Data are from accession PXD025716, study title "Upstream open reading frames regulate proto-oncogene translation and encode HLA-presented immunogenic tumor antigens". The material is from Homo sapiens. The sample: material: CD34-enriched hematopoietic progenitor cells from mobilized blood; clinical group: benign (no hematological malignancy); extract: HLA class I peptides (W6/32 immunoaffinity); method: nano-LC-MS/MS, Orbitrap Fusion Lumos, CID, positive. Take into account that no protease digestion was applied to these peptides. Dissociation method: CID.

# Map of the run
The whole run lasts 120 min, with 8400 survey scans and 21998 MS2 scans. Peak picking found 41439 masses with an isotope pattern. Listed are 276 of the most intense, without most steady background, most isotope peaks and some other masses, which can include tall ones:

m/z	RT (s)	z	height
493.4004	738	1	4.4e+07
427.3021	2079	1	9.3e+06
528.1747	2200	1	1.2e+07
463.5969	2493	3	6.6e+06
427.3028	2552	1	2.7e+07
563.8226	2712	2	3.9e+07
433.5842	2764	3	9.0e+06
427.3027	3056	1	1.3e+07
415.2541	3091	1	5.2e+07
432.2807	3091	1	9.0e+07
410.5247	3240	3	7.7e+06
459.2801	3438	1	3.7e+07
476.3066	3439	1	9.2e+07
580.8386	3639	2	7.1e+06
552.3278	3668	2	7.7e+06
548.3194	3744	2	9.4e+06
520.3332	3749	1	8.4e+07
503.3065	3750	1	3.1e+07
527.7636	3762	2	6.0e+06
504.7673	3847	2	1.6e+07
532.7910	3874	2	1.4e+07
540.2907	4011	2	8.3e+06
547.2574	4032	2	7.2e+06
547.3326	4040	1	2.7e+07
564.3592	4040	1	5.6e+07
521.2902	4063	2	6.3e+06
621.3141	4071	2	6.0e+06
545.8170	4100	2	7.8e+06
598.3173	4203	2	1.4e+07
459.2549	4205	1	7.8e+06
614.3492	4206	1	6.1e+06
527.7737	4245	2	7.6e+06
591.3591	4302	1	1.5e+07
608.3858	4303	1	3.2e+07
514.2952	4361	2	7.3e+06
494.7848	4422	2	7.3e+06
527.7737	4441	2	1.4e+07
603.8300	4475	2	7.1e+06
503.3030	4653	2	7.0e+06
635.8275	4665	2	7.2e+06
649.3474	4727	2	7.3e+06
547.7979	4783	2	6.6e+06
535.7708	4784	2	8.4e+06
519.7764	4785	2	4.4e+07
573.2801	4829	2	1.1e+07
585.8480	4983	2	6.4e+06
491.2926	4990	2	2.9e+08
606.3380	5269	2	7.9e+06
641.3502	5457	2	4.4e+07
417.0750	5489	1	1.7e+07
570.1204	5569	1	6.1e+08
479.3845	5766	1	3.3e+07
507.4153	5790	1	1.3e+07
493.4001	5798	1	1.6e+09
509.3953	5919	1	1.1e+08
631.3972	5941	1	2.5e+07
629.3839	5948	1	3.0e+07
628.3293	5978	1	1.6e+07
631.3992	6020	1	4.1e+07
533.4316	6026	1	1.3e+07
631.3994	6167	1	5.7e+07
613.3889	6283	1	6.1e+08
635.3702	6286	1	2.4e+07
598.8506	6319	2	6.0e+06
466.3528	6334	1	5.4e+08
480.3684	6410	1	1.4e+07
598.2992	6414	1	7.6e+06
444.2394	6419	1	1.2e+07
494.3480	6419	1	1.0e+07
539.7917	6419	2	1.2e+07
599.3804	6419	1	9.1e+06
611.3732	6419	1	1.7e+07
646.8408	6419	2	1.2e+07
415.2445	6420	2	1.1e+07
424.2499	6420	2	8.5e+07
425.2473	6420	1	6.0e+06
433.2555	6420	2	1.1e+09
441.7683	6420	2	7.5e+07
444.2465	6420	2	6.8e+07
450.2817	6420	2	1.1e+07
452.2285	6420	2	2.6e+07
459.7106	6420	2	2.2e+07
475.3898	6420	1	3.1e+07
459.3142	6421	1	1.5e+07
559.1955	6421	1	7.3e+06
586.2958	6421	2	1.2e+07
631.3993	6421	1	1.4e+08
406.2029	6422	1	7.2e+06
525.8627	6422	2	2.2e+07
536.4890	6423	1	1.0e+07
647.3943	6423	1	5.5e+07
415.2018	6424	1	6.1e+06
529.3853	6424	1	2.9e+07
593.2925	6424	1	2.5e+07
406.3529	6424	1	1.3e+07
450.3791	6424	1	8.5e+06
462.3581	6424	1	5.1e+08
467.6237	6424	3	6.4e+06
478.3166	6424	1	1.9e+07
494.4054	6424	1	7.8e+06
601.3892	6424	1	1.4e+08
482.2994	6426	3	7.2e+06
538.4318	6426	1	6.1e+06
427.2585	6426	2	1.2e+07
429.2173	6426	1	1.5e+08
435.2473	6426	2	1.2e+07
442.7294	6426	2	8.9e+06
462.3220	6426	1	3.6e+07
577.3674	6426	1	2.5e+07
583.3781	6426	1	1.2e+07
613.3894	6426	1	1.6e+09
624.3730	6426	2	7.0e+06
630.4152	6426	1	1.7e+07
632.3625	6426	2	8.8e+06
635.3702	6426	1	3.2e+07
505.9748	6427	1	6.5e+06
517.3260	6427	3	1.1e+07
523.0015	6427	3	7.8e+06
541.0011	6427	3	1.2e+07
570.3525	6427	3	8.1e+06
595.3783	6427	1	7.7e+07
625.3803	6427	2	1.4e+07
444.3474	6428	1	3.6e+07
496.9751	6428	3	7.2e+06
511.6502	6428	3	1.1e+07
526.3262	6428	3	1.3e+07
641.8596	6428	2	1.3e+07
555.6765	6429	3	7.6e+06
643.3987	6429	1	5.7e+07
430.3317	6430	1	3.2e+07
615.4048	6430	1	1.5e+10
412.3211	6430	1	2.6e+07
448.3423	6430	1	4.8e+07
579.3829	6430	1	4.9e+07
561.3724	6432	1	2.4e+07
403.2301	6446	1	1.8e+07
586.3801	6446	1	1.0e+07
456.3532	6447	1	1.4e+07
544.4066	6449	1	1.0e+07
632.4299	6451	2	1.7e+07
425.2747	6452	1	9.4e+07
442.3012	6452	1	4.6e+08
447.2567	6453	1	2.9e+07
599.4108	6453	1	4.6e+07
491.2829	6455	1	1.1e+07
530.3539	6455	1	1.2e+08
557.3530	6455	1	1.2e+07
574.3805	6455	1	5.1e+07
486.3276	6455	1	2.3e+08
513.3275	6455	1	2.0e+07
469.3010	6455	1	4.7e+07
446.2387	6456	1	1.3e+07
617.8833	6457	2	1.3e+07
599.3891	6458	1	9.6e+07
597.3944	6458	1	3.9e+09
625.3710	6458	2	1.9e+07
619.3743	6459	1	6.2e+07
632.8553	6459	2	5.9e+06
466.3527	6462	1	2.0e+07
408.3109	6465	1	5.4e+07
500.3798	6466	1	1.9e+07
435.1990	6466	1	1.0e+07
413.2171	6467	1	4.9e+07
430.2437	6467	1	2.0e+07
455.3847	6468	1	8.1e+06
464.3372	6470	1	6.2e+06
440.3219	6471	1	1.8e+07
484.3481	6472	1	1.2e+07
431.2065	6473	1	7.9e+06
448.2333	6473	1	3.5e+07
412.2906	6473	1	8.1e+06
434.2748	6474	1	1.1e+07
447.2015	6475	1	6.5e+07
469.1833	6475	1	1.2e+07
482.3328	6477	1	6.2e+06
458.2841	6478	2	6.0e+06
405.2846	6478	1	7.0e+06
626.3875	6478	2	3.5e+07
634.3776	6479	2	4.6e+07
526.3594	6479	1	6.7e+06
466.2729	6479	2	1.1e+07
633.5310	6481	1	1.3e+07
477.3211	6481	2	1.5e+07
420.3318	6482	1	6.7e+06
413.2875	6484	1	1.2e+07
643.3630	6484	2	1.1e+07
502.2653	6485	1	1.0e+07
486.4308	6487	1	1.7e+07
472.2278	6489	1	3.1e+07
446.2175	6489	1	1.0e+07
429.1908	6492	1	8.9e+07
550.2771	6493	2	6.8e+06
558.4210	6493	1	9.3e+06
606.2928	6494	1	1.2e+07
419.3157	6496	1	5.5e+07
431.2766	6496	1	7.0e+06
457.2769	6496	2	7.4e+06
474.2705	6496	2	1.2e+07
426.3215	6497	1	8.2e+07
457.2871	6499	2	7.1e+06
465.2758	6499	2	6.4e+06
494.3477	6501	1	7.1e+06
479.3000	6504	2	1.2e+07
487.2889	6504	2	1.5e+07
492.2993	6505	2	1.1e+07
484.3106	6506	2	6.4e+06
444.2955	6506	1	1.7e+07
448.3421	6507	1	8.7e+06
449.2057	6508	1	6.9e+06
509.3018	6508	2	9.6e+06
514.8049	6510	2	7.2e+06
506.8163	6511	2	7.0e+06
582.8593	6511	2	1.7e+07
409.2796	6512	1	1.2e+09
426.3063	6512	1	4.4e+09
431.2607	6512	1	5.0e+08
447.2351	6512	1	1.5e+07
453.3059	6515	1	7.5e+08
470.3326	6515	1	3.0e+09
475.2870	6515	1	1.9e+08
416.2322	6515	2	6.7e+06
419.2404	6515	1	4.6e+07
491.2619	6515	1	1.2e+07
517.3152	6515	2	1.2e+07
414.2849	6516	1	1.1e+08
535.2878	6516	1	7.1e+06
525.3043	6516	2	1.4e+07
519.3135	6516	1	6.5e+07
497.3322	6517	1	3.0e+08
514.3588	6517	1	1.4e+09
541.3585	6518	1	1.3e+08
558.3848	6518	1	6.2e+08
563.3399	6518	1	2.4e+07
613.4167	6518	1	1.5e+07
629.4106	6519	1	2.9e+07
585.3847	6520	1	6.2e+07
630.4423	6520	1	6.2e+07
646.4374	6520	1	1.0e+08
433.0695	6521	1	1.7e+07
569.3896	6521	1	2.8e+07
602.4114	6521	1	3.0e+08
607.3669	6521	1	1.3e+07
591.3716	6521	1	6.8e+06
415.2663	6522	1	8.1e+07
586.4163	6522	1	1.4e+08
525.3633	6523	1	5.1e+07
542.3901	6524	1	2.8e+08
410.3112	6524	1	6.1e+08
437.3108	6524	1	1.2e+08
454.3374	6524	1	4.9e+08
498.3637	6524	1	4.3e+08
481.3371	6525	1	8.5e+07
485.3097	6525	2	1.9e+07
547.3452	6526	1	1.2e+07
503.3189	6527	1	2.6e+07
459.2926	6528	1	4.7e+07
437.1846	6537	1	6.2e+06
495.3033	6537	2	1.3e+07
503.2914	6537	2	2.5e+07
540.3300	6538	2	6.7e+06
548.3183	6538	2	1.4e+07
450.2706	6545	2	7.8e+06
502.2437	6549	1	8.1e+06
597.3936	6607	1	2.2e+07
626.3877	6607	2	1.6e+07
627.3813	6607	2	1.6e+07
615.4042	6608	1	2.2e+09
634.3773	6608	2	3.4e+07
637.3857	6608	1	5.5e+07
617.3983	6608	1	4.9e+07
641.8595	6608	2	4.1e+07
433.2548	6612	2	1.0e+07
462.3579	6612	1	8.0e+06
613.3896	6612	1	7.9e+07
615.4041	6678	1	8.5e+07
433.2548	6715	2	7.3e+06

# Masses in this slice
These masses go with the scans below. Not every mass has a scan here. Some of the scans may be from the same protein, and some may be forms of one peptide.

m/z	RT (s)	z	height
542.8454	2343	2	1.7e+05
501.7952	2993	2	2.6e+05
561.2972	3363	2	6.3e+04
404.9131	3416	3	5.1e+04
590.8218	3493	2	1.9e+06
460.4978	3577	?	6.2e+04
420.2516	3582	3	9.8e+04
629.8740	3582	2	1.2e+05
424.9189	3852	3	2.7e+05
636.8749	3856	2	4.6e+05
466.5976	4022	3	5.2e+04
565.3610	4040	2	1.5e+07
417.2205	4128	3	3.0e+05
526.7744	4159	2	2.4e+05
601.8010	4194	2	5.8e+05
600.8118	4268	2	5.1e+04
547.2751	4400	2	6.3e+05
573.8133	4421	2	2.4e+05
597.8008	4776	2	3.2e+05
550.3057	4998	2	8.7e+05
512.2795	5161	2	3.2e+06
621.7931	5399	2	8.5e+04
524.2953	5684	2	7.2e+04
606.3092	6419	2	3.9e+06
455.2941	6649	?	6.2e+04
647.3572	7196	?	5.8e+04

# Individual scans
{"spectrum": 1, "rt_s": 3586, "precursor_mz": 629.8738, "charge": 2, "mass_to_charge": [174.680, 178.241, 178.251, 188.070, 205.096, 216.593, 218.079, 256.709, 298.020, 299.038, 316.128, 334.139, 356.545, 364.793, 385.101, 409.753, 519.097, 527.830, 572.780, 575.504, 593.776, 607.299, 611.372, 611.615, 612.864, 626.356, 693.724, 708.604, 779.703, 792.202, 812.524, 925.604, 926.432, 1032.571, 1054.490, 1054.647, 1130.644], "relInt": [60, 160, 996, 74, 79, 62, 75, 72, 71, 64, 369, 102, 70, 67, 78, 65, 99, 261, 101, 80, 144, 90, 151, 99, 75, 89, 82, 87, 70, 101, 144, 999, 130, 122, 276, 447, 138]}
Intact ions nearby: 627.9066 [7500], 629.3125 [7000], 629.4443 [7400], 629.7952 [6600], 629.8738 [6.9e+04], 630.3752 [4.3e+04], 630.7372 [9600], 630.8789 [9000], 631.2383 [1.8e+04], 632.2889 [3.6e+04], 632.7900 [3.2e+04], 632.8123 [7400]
Likeliest peptide: KVLKETLIEW - 0.90
From: Putative RNA polymerase II subunit B1 CTD phosphatase RPAP2 (RPAP2, Q8IXW5)
Fragment annotation:
  205.096 y1
  334.139 y2
  1130.644 y9
  812.524 b7
  925.604 b8
  1054.647 b9
  527.830 b9^2
  316.128 y2-H2O

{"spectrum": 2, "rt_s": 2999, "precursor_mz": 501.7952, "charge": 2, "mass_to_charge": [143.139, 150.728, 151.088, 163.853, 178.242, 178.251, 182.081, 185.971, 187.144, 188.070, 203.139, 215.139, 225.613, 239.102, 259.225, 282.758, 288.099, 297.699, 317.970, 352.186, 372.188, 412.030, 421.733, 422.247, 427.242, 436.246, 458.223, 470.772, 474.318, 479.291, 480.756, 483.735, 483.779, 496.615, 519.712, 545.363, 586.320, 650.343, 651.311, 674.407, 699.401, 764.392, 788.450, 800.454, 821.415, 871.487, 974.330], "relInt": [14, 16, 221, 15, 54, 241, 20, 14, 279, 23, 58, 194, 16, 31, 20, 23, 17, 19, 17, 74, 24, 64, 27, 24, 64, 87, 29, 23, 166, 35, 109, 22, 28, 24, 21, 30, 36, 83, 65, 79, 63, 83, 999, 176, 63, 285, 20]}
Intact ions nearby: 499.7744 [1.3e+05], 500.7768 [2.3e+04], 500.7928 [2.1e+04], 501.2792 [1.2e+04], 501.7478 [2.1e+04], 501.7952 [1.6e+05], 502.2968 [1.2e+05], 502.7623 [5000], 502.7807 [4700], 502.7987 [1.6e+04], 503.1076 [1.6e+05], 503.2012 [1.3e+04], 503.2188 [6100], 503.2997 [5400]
Likeliest peptide: TLNEKLTAL - 0.99
From: Protein BRICK1 (BRK1, Q8WUW1)
Fragment annotation:
  203.139 y2
  545.363 y5
  674.407 y6
  788.450 y7
  215.139 b2
  458.223 b4
  586.320 b5
  699.401 b6
  800.454 b7
  871.487 b8
  436.246 b8^2
  427.242 b8-H2O^2
  187.144 a2
  372.188 NEK internal

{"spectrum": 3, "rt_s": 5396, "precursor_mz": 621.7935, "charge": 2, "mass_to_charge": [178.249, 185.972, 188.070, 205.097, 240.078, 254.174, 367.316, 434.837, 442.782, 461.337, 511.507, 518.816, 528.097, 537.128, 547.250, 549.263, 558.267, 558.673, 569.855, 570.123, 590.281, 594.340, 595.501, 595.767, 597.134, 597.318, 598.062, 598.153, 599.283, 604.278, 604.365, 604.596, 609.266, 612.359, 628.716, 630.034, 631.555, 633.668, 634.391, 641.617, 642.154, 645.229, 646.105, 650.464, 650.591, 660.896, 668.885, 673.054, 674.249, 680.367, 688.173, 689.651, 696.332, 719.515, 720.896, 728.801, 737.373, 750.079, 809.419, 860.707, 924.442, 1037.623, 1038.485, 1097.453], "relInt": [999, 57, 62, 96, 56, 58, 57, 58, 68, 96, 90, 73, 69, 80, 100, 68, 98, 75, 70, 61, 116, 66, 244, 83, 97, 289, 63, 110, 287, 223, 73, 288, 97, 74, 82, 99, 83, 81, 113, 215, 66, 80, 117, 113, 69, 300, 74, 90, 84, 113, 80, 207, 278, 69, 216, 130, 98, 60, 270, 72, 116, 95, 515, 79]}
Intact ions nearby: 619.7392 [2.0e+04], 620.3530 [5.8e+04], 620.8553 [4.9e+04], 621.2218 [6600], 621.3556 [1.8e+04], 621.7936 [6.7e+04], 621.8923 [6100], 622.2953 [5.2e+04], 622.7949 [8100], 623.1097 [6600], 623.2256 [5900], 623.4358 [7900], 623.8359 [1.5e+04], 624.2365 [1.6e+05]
Likeliest peptide: KTGFDFLDNW - 0.99
From: Uncharacterized protein C1orf198 (C1orf198, Q9H425)
Fragment annotation:
  205.097 y1
  547.250 y4
  549.263 b5
  696.332 b6
  809.419 b7
  924.442 b8
  1038.485 b9
  1097.453 y9-NH3

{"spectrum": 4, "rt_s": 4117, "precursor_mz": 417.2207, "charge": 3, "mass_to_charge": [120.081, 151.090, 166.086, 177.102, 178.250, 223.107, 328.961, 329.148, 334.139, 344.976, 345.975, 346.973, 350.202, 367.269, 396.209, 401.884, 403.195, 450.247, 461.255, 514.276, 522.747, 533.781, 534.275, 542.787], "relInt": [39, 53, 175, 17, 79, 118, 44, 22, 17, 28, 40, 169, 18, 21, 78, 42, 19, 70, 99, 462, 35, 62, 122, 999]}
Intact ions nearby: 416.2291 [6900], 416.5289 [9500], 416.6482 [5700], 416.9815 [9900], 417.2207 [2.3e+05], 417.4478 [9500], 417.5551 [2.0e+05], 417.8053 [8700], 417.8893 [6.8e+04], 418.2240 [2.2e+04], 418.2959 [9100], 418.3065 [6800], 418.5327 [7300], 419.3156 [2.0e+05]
Likeliest peptide: RTFHFPLQGF - 0.90
From: RNA exonuclease 5 (REXO5, Q96IC2)
Fragment annotation:
  166.086 y1
  223.107 y2
  450.247 b7^2
  514.276 b8^2
  542.787 b9^2
  334.139 y3-NH3
  533.781 b9-H2O^2
  534.275 b9-NH3^2
  120.081 imm(F)

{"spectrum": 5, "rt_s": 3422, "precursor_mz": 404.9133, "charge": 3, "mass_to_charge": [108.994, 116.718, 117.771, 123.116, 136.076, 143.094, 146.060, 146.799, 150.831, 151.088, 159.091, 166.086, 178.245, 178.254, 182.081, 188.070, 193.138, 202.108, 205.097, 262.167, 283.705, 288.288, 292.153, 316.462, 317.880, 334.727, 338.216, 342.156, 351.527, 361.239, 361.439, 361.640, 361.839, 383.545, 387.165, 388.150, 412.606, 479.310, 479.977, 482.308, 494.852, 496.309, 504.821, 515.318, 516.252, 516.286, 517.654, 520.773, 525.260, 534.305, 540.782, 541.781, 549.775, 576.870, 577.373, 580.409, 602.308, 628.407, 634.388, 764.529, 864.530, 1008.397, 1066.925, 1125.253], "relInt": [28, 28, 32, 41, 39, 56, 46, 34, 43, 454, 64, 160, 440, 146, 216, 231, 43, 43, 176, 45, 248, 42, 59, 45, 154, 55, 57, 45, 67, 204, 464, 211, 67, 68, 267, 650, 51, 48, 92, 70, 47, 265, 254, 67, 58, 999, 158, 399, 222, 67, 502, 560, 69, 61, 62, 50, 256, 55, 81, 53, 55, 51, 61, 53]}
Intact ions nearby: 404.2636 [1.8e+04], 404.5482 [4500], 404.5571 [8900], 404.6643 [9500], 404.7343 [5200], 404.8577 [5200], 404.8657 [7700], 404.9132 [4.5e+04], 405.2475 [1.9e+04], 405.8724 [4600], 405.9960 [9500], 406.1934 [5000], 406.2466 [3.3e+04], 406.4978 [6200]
Likeliest peptide: KQKLIFLHW - 0.80; else other - 0.20
From: Very long chain fatty acid elongase 6 (ELOVL6, Q9H5J4), if the peptide is right
Fragment annotation:
  205.097 y1
  342.156 y2
  602.308 y4
  504.821 b8^2
  534.305 y8-NH3^2
  496.309 b8-NH3^2
  159.091 imm(W)

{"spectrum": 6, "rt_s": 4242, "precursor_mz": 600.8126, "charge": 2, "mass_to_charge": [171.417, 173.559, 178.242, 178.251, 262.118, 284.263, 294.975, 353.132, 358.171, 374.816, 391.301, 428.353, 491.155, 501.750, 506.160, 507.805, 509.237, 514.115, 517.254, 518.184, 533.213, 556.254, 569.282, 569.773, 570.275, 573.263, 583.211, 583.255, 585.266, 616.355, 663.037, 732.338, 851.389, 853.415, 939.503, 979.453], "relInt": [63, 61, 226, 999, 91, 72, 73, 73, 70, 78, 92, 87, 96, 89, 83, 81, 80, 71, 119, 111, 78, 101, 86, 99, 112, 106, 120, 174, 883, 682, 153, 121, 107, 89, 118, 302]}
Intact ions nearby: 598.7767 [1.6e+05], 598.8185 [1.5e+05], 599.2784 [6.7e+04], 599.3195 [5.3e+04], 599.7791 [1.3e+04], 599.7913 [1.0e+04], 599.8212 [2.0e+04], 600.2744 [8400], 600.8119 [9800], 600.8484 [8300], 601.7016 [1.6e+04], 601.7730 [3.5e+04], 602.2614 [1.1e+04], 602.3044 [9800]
Likeliest peptide: RALQFPPEGW - 0.90
From: Serine/threonine-protein phosphatase PGAM5, mitochondrial (PGAM5, Q96HS1)
Fragment annotation:
  262.118 y2
  585.266 y5
  732.338 y6
  616.355 b5
  939.503 b8

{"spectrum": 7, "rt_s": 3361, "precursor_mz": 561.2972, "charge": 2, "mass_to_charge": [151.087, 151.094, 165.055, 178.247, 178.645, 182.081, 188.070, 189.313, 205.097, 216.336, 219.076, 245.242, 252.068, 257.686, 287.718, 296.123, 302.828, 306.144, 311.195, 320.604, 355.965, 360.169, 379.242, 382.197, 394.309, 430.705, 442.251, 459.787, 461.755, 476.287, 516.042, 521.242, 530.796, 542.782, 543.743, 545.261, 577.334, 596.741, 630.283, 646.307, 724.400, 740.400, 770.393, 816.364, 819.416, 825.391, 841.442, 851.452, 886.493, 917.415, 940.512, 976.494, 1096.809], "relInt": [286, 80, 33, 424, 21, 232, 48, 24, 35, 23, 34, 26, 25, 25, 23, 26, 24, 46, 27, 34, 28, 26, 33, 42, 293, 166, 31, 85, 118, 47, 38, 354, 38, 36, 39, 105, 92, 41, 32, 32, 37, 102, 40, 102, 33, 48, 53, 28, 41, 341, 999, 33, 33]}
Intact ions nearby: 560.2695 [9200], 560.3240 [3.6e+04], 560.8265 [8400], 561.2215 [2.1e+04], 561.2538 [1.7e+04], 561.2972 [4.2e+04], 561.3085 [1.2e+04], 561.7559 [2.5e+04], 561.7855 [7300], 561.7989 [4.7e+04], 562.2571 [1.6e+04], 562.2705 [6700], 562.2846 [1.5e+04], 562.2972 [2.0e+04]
Likeliest peptide: KTFVTYTVY - 0.99
From: 26S proteasome non-ATPase regulatory subunit 6 (PSMD6, Q15008)
Fragment annotation:
  182.081 y1
  382.197 y3
  545.261 y4
  646.307 y5
  476.287 b4
  577.334 b5
  740.400 b6
  841.442 b7
  940.512 b8
  461.755 b8-H2O^2

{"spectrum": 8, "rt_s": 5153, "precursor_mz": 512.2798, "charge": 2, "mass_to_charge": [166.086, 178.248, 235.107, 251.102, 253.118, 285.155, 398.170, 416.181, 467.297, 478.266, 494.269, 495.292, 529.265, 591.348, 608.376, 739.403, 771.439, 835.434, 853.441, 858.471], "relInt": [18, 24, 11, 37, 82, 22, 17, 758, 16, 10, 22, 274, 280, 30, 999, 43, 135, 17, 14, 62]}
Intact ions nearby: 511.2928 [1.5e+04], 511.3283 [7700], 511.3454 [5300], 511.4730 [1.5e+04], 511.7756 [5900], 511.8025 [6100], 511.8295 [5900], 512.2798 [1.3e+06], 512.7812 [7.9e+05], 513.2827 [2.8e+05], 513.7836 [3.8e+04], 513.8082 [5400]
Likeliest peptide: AVNPIIYSF - 0.99
From: Sphingosine 1-phosphate receptor 4 (S1PR4, O95977)
Fragment annotation:
  166.086 y1
  253.118 y2
  416.181 y3
  529.265 y4
  739.403 y6
  853.441 y7
  285.155 b3
  495.292 b5
  608.376 b6
  771.439 b7
  858.471 b8
  235.107 y2-H2O
  398.170 y3-H2O
  835.434 y7-H2O
  478.266 b5-NH3
  591.348 b6-NH3
  467.297 a5
  251.102 YS internal

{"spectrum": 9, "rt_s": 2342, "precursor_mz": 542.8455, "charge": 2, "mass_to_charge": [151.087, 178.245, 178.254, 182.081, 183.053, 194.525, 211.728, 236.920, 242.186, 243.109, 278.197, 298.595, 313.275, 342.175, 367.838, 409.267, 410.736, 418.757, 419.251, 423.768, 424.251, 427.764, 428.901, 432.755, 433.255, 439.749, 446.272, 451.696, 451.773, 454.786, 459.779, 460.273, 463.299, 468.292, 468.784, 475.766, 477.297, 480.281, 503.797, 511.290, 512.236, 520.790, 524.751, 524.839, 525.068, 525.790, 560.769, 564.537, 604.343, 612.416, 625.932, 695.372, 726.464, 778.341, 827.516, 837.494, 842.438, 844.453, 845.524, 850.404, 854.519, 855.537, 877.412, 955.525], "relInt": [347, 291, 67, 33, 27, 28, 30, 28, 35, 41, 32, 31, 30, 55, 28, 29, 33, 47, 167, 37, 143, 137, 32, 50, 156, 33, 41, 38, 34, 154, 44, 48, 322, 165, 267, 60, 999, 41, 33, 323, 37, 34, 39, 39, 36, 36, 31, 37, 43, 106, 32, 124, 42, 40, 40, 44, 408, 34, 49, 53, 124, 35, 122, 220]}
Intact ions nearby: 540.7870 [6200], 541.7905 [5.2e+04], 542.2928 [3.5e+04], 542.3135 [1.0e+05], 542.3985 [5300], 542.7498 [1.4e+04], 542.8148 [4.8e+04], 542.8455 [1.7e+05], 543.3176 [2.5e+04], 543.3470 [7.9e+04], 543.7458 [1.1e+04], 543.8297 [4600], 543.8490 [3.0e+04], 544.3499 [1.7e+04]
Likeliest peptide: KTRLINQVL - 0.99
From: Short coiled-coil protein (SCOC, Q9UIL1)
Fragment annotation:
  855.537 y7
  612.416 b5
  726.464 b6
  854.519 b7
  427.764 b7^2
  477.297 b8^2
  837.494 b7-NH3
  418.757 b7-H2O^2
  419.251 b7-NH3^2
  468.292 b8-H2O^2
  468.784 b8-NH3^2
  342.175 NQV internal
Likely also present: KIFSQKLGY [z=2] - y1 182.081, b2 242.186, y4 480.281, b5 604.343, y6 695.372, y7 842.438, b7 845.524, y8 955.525

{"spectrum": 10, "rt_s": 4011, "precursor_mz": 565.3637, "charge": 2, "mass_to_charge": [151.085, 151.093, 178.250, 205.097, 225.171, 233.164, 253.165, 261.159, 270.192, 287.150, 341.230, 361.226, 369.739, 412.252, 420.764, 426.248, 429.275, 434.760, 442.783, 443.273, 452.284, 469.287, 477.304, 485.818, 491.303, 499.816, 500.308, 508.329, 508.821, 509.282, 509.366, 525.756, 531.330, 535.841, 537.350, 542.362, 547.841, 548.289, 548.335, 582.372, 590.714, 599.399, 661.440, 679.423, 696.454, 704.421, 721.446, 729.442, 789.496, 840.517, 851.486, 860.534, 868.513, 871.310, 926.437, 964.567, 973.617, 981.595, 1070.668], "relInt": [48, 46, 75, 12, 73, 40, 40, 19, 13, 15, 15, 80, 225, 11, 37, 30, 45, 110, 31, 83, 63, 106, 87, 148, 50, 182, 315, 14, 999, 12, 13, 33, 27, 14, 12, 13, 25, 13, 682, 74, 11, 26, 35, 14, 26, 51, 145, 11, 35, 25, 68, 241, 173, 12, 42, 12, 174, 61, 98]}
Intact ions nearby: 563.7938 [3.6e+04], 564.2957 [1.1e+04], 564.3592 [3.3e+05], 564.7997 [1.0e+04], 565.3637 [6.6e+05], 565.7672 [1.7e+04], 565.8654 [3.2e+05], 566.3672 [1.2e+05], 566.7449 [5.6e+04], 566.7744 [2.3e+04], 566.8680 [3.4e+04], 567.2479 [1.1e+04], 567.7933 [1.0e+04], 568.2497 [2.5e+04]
Likeliest peptide: RIAQLRFLL - 0.99
From: 26S proteasome non-ATPase regulatory subunit 6 (PSMD6, Q15008)
Fragment annotation:
  661.440 y5
  789.496 y6
  860.534 y7
  973.617 y8
  270.192 b2
  341.230 b3
  469.287 b4
  582.372 b5
  369.739 b6^2
  443.273 b7^2
  499.816 b8^2
  531.330 y4-NH3
  253.165 b2-NH3
  721.446 b6-NH3
  361.226 b6-NH3^2
  868.513 b7-NH3
  434.760 b7-NH3^2
  981.595 b8-NH3
  491.303 b8-NH3^2

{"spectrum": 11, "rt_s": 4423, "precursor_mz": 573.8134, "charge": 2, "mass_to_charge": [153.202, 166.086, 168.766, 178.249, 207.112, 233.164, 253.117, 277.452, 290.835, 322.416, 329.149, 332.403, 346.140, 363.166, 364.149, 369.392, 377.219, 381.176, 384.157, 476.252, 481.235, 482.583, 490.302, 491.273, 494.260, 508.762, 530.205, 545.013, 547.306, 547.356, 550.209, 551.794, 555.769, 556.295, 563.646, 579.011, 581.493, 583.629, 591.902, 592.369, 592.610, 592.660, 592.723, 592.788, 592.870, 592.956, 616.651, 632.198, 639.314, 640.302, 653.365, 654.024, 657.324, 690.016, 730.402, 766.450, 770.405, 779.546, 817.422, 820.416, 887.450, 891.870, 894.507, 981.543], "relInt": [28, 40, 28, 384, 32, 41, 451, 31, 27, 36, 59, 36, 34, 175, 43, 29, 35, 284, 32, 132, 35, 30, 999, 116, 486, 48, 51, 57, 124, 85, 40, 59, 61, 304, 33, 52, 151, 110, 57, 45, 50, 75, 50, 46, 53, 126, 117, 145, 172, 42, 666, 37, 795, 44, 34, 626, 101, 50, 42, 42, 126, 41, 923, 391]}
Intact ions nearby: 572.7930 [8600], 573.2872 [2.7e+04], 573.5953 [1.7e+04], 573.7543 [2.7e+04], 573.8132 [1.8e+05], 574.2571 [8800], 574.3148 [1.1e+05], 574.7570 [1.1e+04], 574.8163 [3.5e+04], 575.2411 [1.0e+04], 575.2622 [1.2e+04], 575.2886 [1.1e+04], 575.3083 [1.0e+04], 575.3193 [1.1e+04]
Likeliest peptide: KTFIYLQSF - 0.99
From: Zinc finger protein 555 (ZNF555, Q8NEP9)
Fragment annotation:
  166.086 y1
  253.117 y2
  381.176 y3
  494.260 y4
  657.324 y5
  770.405 y6
  377.219 b3
  490.302 b4
  653.365 b5
  766.450 b6
  894.507 b7
  981.543 b8
  491.273 b8^2
  363.166 y3-H2O
  364.149 y3-NH3
  476.252 y4-H2O
  639.314 y5-H2O
  640.302 y5-NH3

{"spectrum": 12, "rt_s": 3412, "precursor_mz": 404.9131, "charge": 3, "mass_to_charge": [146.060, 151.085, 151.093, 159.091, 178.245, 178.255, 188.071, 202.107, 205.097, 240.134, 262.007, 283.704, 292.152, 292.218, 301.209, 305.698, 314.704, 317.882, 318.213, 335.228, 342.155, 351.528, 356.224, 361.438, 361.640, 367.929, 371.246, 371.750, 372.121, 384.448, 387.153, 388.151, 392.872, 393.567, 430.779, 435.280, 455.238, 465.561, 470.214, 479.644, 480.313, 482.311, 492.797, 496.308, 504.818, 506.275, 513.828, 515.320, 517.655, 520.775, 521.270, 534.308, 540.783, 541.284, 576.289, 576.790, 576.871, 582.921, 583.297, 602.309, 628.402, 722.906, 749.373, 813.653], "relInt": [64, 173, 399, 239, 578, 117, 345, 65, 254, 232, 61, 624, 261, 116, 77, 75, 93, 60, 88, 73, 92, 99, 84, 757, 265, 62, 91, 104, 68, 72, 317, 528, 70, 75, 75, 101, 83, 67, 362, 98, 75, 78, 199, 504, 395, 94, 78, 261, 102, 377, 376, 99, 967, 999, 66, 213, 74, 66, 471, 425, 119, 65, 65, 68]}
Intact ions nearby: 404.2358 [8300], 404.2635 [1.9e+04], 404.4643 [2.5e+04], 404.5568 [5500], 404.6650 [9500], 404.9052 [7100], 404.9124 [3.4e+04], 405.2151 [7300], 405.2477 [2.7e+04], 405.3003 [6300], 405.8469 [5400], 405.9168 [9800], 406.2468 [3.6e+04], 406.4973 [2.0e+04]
Likeliest peptide: KQKLIFLHW - 0.99
From: Very long chain fatty acid elongase 6 (ELOVL6, Q9H5J4)
Fragment annotation:
  205.097 y1
  342.155 y2
  455.238 y3
  602.309 y4
  504.818 b8^2
  534.308 y8-NH3^2
  240.134 b2-NH3
  496.308 b8-NH3^2
  159.091 imm(W)

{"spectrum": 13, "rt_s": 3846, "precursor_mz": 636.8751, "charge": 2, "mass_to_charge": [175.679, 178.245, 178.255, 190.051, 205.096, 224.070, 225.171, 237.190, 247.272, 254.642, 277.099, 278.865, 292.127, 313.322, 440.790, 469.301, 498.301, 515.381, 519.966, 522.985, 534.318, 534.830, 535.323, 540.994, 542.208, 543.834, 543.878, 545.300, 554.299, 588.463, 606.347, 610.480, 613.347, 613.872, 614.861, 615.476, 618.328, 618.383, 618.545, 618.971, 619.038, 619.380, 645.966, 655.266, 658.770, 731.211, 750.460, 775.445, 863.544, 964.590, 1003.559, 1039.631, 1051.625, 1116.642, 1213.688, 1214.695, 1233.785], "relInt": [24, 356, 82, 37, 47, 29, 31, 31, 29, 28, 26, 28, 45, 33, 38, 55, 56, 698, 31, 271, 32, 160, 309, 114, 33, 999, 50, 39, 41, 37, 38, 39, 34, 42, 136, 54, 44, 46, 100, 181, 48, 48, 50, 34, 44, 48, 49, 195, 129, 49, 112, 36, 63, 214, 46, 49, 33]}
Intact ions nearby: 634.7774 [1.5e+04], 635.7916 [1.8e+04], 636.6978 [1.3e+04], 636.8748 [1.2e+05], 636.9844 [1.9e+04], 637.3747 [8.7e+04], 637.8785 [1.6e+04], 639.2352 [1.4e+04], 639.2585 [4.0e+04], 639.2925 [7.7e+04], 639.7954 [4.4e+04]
Likeliest peptide: RLVERILTSW - 0.99
From: Serine/threonine-protein phosphatase 6 regulatory subunit 1 (PPP6R1, Q9UPN7)
Fragment annotation:
  205.096 y1
  292.127 y2
  775.445 y6
  1003.559 y8
  1116.642 y9
  498.301 b4
  440.790 b7^2
  534.830 b9^2
  750.460 b6-NH3
  863.544 b7-NH3
  964.590 b8-NH3
  1051.625 b9-NH3

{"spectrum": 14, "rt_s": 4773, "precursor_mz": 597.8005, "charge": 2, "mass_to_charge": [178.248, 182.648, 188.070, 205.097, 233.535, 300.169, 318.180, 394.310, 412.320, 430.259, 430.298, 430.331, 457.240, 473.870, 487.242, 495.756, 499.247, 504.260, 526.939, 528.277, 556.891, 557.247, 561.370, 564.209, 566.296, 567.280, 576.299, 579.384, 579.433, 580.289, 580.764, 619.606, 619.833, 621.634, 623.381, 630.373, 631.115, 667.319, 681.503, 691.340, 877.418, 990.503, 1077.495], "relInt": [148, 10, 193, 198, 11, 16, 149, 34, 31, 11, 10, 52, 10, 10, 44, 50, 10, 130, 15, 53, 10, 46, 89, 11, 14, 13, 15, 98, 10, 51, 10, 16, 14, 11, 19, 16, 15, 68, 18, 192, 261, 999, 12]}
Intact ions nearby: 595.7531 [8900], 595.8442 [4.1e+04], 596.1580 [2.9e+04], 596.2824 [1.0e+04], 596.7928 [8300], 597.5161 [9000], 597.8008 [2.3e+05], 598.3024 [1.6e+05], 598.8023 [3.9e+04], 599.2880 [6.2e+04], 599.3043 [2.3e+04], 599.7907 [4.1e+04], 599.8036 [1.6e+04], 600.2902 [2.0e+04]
Likeliest peptide: KVDNAYWLW - 0.99
From: Eukaryotic translation initiation factor 3 subunit B (EIF3B, P55884)
Fragment annotation:
  205.097 y1
  318.180 y2
  504.260 y3
  667.319 y4
  457.240 b4
  528.277 b5
  691.340 b6
  877.418 b7
  990.503 b8
  495.756 b8^2
  300.169 y2-H2O
  487.242 b8-NH3^2

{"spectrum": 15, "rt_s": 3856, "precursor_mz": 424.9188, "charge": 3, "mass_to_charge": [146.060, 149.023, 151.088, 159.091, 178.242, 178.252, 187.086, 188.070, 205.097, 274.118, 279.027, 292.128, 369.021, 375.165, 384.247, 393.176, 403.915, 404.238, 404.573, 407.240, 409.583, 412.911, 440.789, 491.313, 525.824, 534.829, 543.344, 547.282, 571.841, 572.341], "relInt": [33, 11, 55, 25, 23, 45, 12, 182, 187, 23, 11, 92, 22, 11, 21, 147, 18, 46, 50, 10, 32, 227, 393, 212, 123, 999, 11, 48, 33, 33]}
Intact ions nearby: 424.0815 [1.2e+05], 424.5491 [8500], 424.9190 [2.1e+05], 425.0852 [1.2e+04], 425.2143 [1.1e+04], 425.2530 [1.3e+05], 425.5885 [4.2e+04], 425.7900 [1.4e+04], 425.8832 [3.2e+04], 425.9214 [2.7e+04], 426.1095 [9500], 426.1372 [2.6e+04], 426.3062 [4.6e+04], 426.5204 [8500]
The same neutral mass as scan 13, in a different charge state and at about the same time. Shared peaks include scan 13's b7^2, b9^2, y1 and y2.
Likeliest peptide: RLVERILTSW - 0.90
From: Serine/threonine-protein phosphatase 6 regulatory subunit 1 (PPP6R1, Q9UPN7)
Fragment annotation:
  205.097 y1
  292.128 y2
  393.176 y3
  384.247 b6^2
  440.789 b7^2
  491.313 b8^2
  534.829 b9^2
  187.086 y1-H2O
  274.118 y2-H2O
  375.165 y3-H2O
  525.824 b9-H2O^2
  159.091 imm(W)

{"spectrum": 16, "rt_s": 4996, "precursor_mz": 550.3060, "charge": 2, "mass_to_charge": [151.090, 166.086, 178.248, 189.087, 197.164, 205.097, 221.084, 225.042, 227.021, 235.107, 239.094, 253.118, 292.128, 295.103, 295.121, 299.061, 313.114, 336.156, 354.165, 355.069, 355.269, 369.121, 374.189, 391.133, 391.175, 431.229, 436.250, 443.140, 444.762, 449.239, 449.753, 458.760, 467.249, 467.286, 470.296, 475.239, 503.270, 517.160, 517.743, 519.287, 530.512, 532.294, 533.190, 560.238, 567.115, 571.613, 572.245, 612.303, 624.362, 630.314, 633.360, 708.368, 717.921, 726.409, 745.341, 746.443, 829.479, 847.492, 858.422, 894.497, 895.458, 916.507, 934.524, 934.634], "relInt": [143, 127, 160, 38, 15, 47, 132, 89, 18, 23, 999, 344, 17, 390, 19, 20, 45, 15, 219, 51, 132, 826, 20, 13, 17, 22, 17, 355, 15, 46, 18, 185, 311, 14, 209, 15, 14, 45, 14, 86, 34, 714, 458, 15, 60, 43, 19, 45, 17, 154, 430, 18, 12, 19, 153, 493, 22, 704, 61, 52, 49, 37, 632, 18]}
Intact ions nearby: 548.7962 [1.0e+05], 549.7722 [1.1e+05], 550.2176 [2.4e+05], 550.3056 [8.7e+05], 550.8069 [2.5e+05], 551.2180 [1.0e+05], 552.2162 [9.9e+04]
Likeliest peptide: KILDYLTSF - 0.99
From: RNA exonuclease 5 (REXO5, Q96IC2)
Fragment annotation:
  166.086 y1
  253.118 y2
  354.165 y3
  467.249 y4
  630.314 y5
  745.341 y6
  858.422 y7
  355.269 b3
  470.296 b4
  633.360 b5
  746.443 b6
  847.492 b7
  934.524 b8
  235.107 y2-H2O
  336.156 y3-H2O
  449.239 y4-H2O
  612.303 y5-H2O
  829.479 b7-H2O
  916.507 b8-H2O
  458.760 b8-H2O^2
  189.087 TS internal

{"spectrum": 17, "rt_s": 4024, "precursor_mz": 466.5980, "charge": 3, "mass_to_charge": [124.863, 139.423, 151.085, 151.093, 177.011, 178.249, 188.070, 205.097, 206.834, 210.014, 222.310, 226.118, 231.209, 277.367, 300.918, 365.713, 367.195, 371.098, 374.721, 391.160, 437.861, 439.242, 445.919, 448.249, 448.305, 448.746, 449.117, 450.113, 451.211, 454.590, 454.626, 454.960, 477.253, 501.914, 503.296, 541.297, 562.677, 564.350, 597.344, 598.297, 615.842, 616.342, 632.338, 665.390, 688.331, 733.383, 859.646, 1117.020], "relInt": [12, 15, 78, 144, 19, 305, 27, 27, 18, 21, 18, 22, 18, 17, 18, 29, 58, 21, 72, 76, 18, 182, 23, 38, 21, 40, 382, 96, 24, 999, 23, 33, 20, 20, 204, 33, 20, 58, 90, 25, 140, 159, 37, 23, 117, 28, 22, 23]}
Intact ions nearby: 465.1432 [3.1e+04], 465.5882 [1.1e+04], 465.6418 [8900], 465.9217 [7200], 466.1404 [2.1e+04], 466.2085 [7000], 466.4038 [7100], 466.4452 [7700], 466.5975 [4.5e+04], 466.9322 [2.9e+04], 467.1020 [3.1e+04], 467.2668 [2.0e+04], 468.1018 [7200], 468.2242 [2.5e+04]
Likeliest peptide: HSLLITTEGKLW - 0.90
From: Protein RCC2 (RCC2, Q9P258)
Fragment annotation:
  205.097 y1
  503.296 y4
  632.338 y5
  733.383 y6
  367.195 y6^2
  564.350 b5
  665.390 b6
  448.249 b8^2
  597.344 b11^2
  374.721 b7-H2O^2
  439.242 b8-H2O^2
  448.746 b8^2+i

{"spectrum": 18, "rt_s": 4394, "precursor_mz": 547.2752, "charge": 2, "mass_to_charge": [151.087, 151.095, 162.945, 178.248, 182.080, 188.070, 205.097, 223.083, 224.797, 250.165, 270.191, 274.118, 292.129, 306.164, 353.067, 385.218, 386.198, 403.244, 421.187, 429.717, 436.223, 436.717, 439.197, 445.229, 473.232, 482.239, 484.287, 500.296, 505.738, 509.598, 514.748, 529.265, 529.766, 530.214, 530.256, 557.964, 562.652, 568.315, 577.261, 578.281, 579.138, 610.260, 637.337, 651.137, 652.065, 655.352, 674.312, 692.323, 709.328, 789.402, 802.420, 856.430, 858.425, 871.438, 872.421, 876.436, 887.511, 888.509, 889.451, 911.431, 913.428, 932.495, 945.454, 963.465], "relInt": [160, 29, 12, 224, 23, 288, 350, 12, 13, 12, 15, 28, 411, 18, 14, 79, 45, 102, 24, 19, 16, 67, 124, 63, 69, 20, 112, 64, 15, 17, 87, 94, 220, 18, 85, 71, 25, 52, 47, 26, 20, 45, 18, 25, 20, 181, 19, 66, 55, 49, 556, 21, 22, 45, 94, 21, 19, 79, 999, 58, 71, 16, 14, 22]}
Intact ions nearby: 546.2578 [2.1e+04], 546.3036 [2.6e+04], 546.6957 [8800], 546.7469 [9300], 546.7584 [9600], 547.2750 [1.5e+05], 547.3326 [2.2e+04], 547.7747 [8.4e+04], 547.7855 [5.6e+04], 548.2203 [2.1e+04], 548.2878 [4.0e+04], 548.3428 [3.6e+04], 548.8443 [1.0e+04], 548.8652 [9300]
Likeliest peptide: RLDVGNFSW - 0.99
From: Small ribosomal subunit protein eS8 (RPS8, P62241)
Fragment annotation:
  205.097 y1
  292.129 y2
  439.197 y3
  610.260 y5
  709.328 y6
  270.191 b2
  385.218 b3
  484.287 b4
  655.352 b6
  802.420 b7
  889.451 b8
  445.229 b8^2
  274.118 y2-H2O
  421.187 y3-H2O
  637.337 b6-H2O
  871.438 b8-H2O
  872.421 b8-NH3
  436.223 b8-H2O^2
  436.717 b8-NH3^2

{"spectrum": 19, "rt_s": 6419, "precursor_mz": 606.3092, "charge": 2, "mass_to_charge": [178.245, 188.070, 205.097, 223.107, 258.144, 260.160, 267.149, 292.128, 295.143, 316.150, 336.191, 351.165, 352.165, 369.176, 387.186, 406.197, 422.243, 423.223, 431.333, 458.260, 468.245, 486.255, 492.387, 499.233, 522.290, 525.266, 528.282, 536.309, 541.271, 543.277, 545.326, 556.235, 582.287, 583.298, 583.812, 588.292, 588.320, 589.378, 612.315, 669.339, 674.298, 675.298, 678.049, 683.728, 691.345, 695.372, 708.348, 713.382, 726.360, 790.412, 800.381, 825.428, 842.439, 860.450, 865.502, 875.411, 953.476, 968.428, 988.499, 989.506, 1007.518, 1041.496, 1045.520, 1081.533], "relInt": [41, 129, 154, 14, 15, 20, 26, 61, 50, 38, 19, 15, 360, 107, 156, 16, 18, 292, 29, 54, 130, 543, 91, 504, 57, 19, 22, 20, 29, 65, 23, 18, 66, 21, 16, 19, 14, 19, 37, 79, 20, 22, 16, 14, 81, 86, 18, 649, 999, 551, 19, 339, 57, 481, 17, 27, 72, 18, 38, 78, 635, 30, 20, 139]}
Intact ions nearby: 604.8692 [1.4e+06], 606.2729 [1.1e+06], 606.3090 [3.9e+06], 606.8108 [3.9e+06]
Likeliest peptide: AVSEVGGLFFW - 0.99
From: Protein RCC2 (RCC2, Q9P258)
Fragment annotation:
  205.097 y1
  352.165 y2
  499.233 y3
  612.315 y4
  669.339 y5
  726.360 y6
  825.428 y7
  1041.496 y9
  258.144 b3
  387.186 b4
  486.255 b5
  543.277 b6
  713.382 b8
  860.450 b9
  1007.518 b10
  369.176 b4-H2O
  468.245 b5-H2O
  525.266 b6-H2O
  582.287 b7-H2O
  695.372 b8-H2O
  842.439 b9-H2O
  989.506 b10-H2O
  458.260 a5
  267.149 FF-CO internal
  295.143 FF internal
  316.150 VSE internal

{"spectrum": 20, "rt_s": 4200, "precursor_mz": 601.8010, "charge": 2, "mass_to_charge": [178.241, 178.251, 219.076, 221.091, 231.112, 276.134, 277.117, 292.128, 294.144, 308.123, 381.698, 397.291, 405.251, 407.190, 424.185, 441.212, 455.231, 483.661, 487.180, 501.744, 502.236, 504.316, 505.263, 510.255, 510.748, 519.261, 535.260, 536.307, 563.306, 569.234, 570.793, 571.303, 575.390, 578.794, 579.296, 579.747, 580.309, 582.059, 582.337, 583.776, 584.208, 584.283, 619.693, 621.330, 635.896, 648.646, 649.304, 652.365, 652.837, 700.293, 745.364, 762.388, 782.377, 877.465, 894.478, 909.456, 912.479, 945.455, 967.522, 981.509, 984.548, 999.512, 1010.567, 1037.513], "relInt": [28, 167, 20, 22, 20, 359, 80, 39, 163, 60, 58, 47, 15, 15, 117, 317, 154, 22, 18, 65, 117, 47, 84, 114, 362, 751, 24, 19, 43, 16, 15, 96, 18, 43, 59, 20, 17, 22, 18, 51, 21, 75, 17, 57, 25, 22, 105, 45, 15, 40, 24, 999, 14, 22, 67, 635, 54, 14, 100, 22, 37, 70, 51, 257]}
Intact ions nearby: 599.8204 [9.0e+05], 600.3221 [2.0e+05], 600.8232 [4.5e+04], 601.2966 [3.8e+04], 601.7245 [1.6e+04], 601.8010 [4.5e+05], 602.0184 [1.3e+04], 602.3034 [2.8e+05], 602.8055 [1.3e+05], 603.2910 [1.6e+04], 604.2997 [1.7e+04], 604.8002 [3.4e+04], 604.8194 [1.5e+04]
Likeliest peptide: RTYNNIFQF - 0.99
From: DNA helicase MCM8 (MCM8, Q9UJA3)
Fragment annotation:
  294.144 y2
  441.212 y3
  782.377 y6
  535.260 b4
  649.304 b5
  762.388 b6
  381.698 b6^2
  909.456 b7
  455.231 b7^2
  1037.513 b8
  519.261 b8^2
  276.134 y2-H2O
  277.117 y2-NH3
  424.185 y3-NH3
  745.364 b6-NH3
  510.255 b8-H2O^2
  510.748 b8-NH3^2

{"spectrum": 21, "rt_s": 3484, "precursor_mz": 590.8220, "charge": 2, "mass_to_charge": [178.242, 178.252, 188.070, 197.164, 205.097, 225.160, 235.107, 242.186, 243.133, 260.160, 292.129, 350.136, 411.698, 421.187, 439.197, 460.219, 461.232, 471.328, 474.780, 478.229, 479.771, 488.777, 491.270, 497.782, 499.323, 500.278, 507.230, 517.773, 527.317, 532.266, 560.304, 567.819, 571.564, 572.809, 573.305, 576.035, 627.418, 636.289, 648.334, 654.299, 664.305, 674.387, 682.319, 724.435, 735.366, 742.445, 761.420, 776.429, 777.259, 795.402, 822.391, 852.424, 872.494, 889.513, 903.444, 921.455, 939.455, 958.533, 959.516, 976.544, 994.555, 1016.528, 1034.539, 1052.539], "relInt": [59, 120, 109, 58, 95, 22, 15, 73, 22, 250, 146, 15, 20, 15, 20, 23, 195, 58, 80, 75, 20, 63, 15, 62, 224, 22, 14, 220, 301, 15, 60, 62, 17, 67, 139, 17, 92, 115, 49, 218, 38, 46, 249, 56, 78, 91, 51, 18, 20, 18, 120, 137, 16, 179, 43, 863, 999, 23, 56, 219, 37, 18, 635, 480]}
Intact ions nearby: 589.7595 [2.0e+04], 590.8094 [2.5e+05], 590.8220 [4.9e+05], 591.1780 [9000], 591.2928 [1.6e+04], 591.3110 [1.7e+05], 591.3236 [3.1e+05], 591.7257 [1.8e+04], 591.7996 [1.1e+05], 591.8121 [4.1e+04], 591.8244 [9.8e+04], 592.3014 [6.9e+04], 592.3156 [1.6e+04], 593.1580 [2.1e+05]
Likeliest peptide: KISGIKDFSW - 0.99
From: Eukaryotic translation initiation factor 3 subunit B (EIF3B, P55884)
Fragment annotation:
  205.097 y1
  292.129 y2
  439.197 y3
  682.319 y5
  795.402 y6
  852.424 y7
  939.455 y8
  1052.539 y9
  242.186 b2
  499.323 b5
  627.418 b6
  742.445 b7
  889.513 b8
  976.544 b9
  488.777 b9^2
  421.187 y3-H2O
  664.305 y5-H2O
  1034.539 y9-H2O
  517.773 y9-H2O^2
  225.160 b2-NH3
  724.435 b7-H2O
  872.494 b8-NH3
  958.533 b9-H2O
  959.516 b9-NH3
  479.771 b9-H2O^2
  471.328 a5
  235.107 FS internal
  350.136 DFS internal
  478.229 KDFS internal

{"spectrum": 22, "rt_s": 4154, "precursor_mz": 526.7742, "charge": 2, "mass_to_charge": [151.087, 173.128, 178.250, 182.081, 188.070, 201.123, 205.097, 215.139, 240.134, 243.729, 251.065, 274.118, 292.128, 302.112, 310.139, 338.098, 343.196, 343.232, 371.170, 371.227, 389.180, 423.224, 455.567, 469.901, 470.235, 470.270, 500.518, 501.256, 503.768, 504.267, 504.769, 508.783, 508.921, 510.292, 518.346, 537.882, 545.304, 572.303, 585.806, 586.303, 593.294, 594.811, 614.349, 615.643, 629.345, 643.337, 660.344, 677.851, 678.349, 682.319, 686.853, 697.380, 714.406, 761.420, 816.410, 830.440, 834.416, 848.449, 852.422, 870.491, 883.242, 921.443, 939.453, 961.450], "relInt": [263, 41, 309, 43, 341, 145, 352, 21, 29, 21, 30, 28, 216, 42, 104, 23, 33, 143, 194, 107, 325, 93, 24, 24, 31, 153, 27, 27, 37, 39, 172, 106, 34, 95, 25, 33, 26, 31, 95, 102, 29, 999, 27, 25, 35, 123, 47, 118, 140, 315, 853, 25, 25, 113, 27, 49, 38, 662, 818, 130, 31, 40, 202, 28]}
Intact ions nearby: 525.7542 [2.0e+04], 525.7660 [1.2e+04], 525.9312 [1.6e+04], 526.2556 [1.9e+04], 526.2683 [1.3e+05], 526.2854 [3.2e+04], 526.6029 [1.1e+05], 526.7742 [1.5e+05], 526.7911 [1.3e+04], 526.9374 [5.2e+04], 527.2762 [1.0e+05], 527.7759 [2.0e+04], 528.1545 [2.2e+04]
Relative to scan 21, the neutral mass is about 128.10 Da lighter. Recurring here: scan 21's y1, y2, y5, y7 and y8. Moved by the same mass: that scan's b5 to 371.227 (b4 here), b7 to 614.349 (b6 here), b8 to 761.420 (b7 here), b9 to 848.449 (b8 here).
Likeliest peptide: ISGIKDFSW - 0.99
From: Eukaryotic translation initiation factor 3 subunit B (EIF3B, P55884)
Fragment annotation:
  205.097 y1
  292.128 y2
  682.319 y5
  852.422 y7
  939.453 y8
  470.235 y8^2
  201.123 b2
  371.227 b4
  614.349 b6
  761.420 b7
  848.449 b8
  274.118 y2-H2O
  834.416 y7-H2O
  921.443 y8-H2O
  240.134 b3-H2O
  830.440 b8-H2O
  173.128 a2
  343.232 a4

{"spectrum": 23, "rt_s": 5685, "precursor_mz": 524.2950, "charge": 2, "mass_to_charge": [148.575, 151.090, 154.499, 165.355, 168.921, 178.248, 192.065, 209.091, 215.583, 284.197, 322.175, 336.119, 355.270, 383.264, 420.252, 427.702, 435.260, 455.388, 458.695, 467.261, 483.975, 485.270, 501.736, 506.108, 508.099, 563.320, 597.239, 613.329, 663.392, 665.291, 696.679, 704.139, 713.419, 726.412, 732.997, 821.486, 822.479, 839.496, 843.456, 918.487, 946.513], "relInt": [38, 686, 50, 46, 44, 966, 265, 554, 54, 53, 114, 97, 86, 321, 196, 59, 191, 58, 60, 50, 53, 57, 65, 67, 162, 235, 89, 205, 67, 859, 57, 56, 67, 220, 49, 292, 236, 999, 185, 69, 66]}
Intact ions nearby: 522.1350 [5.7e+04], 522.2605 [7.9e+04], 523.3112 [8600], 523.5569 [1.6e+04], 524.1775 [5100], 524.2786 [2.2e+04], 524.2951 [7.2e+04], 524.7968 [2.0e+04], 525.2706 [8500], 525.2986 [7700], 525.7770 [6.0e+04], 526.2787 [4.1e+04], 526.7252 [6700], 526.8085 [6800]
Likeliest peptide: [-17.0265]-QPLLGAQGAPL - 0.90
From: Pancreatic polypeptide prohormone (PPY, P01298)
Fragment annotation:
  485.270 y5
  613.329 y7
  726.412 y8
  839.496 y9
  209.091 b2
  322.175 b3
  435.260 b4
  563.320 b6
  192.065 b2-NH3
  284.197 LLG internal

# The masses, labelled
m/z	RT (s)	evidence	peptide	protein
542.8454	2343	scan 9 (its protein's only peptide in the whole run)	KTRLINQVL	SCOC (rests on one peptide)
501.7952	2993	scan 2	TLNEKLTAL	BRK1
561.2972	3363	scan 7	KTFVTYTVY	PSMD6
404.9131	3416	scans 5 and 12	KQKLIFLHW	ELOVL6
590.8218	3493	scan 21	KISGIKDFSW	EIF3B
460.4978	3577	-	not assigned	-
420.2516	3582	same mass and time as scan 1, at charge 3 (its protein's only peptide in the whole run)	KVLKETLIEW	RPAP2 (rests on one peptide)
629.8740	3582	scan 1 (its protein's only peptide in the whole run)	KVLKETLIEW	RPAP2 (rests on one peptide)
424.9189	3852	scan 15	RLVERILTSW	PPP6R1
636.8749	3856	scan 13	RLVERILTSW	PPP6R1
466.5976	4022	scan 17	HSLLITTEGKLW	RCC2
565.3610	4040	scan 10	RIAQLRFLL	PSMD6
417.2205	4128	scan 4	RTFHFPLQGF	REXO5
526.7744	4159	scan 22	ISGIKDFSW	EIF3B
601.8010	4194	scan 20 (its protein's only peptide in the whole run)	RTYNNIFQF	MCM8 (rests on one peptide)
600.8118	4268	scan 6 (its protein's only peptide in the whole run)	RALQFPPEGW	PGAM5 (rests on one peptide)
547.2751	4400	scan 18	RLDVGNFSW	RPS8
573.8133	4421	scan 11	KTFIYLQSF	ZNF555
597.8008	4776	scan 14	KVDNAYWLW	EIF3B
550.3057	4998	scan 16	KILDYLTSF	REXO5
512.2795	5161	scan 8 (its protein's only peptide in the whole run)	AVNPIIYSF	S1PR4 (rests on one peptide)
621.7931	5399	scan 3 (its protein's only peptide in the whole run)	KTGFDFLDNW	C1orf198 (rests on one peptide)
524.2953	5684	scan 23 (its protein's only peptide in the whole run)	[-17.0265]-QPLLGAQGAPL	PPY (rests on one peptide)
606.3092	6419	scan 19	AVSEVGGLFFW	RCC2
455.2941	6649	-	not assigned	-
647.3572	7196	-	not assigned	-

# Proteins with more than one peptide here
- Scans 4 and 16: 2 peptides of RNA exonuclease 5 (REXO5, Q96IC2). These scans cover residues 198-207 and 267-275 of its 774 residues.
- Scans 7 and 10: 2 peptides of 26S proteasome non-ATPase regulatory subunit 6 (PSMD6, Q15008). These scans cover residues 18-26 and 217-225 of its 389 residues.
- Scans 14, 21 and 22: 3 peptides of Eukaryotic translation initiation factor 3 subunit B (EIF3B, P55884). These scans cover residues 463-472 and 676-684 of its 814 residues.
- Scans 17 and 19: 2 peptides of Protein RCC2 (RCC2, Q9P258). These scans cover residues 161-172 and 398-408 of its 522 residues.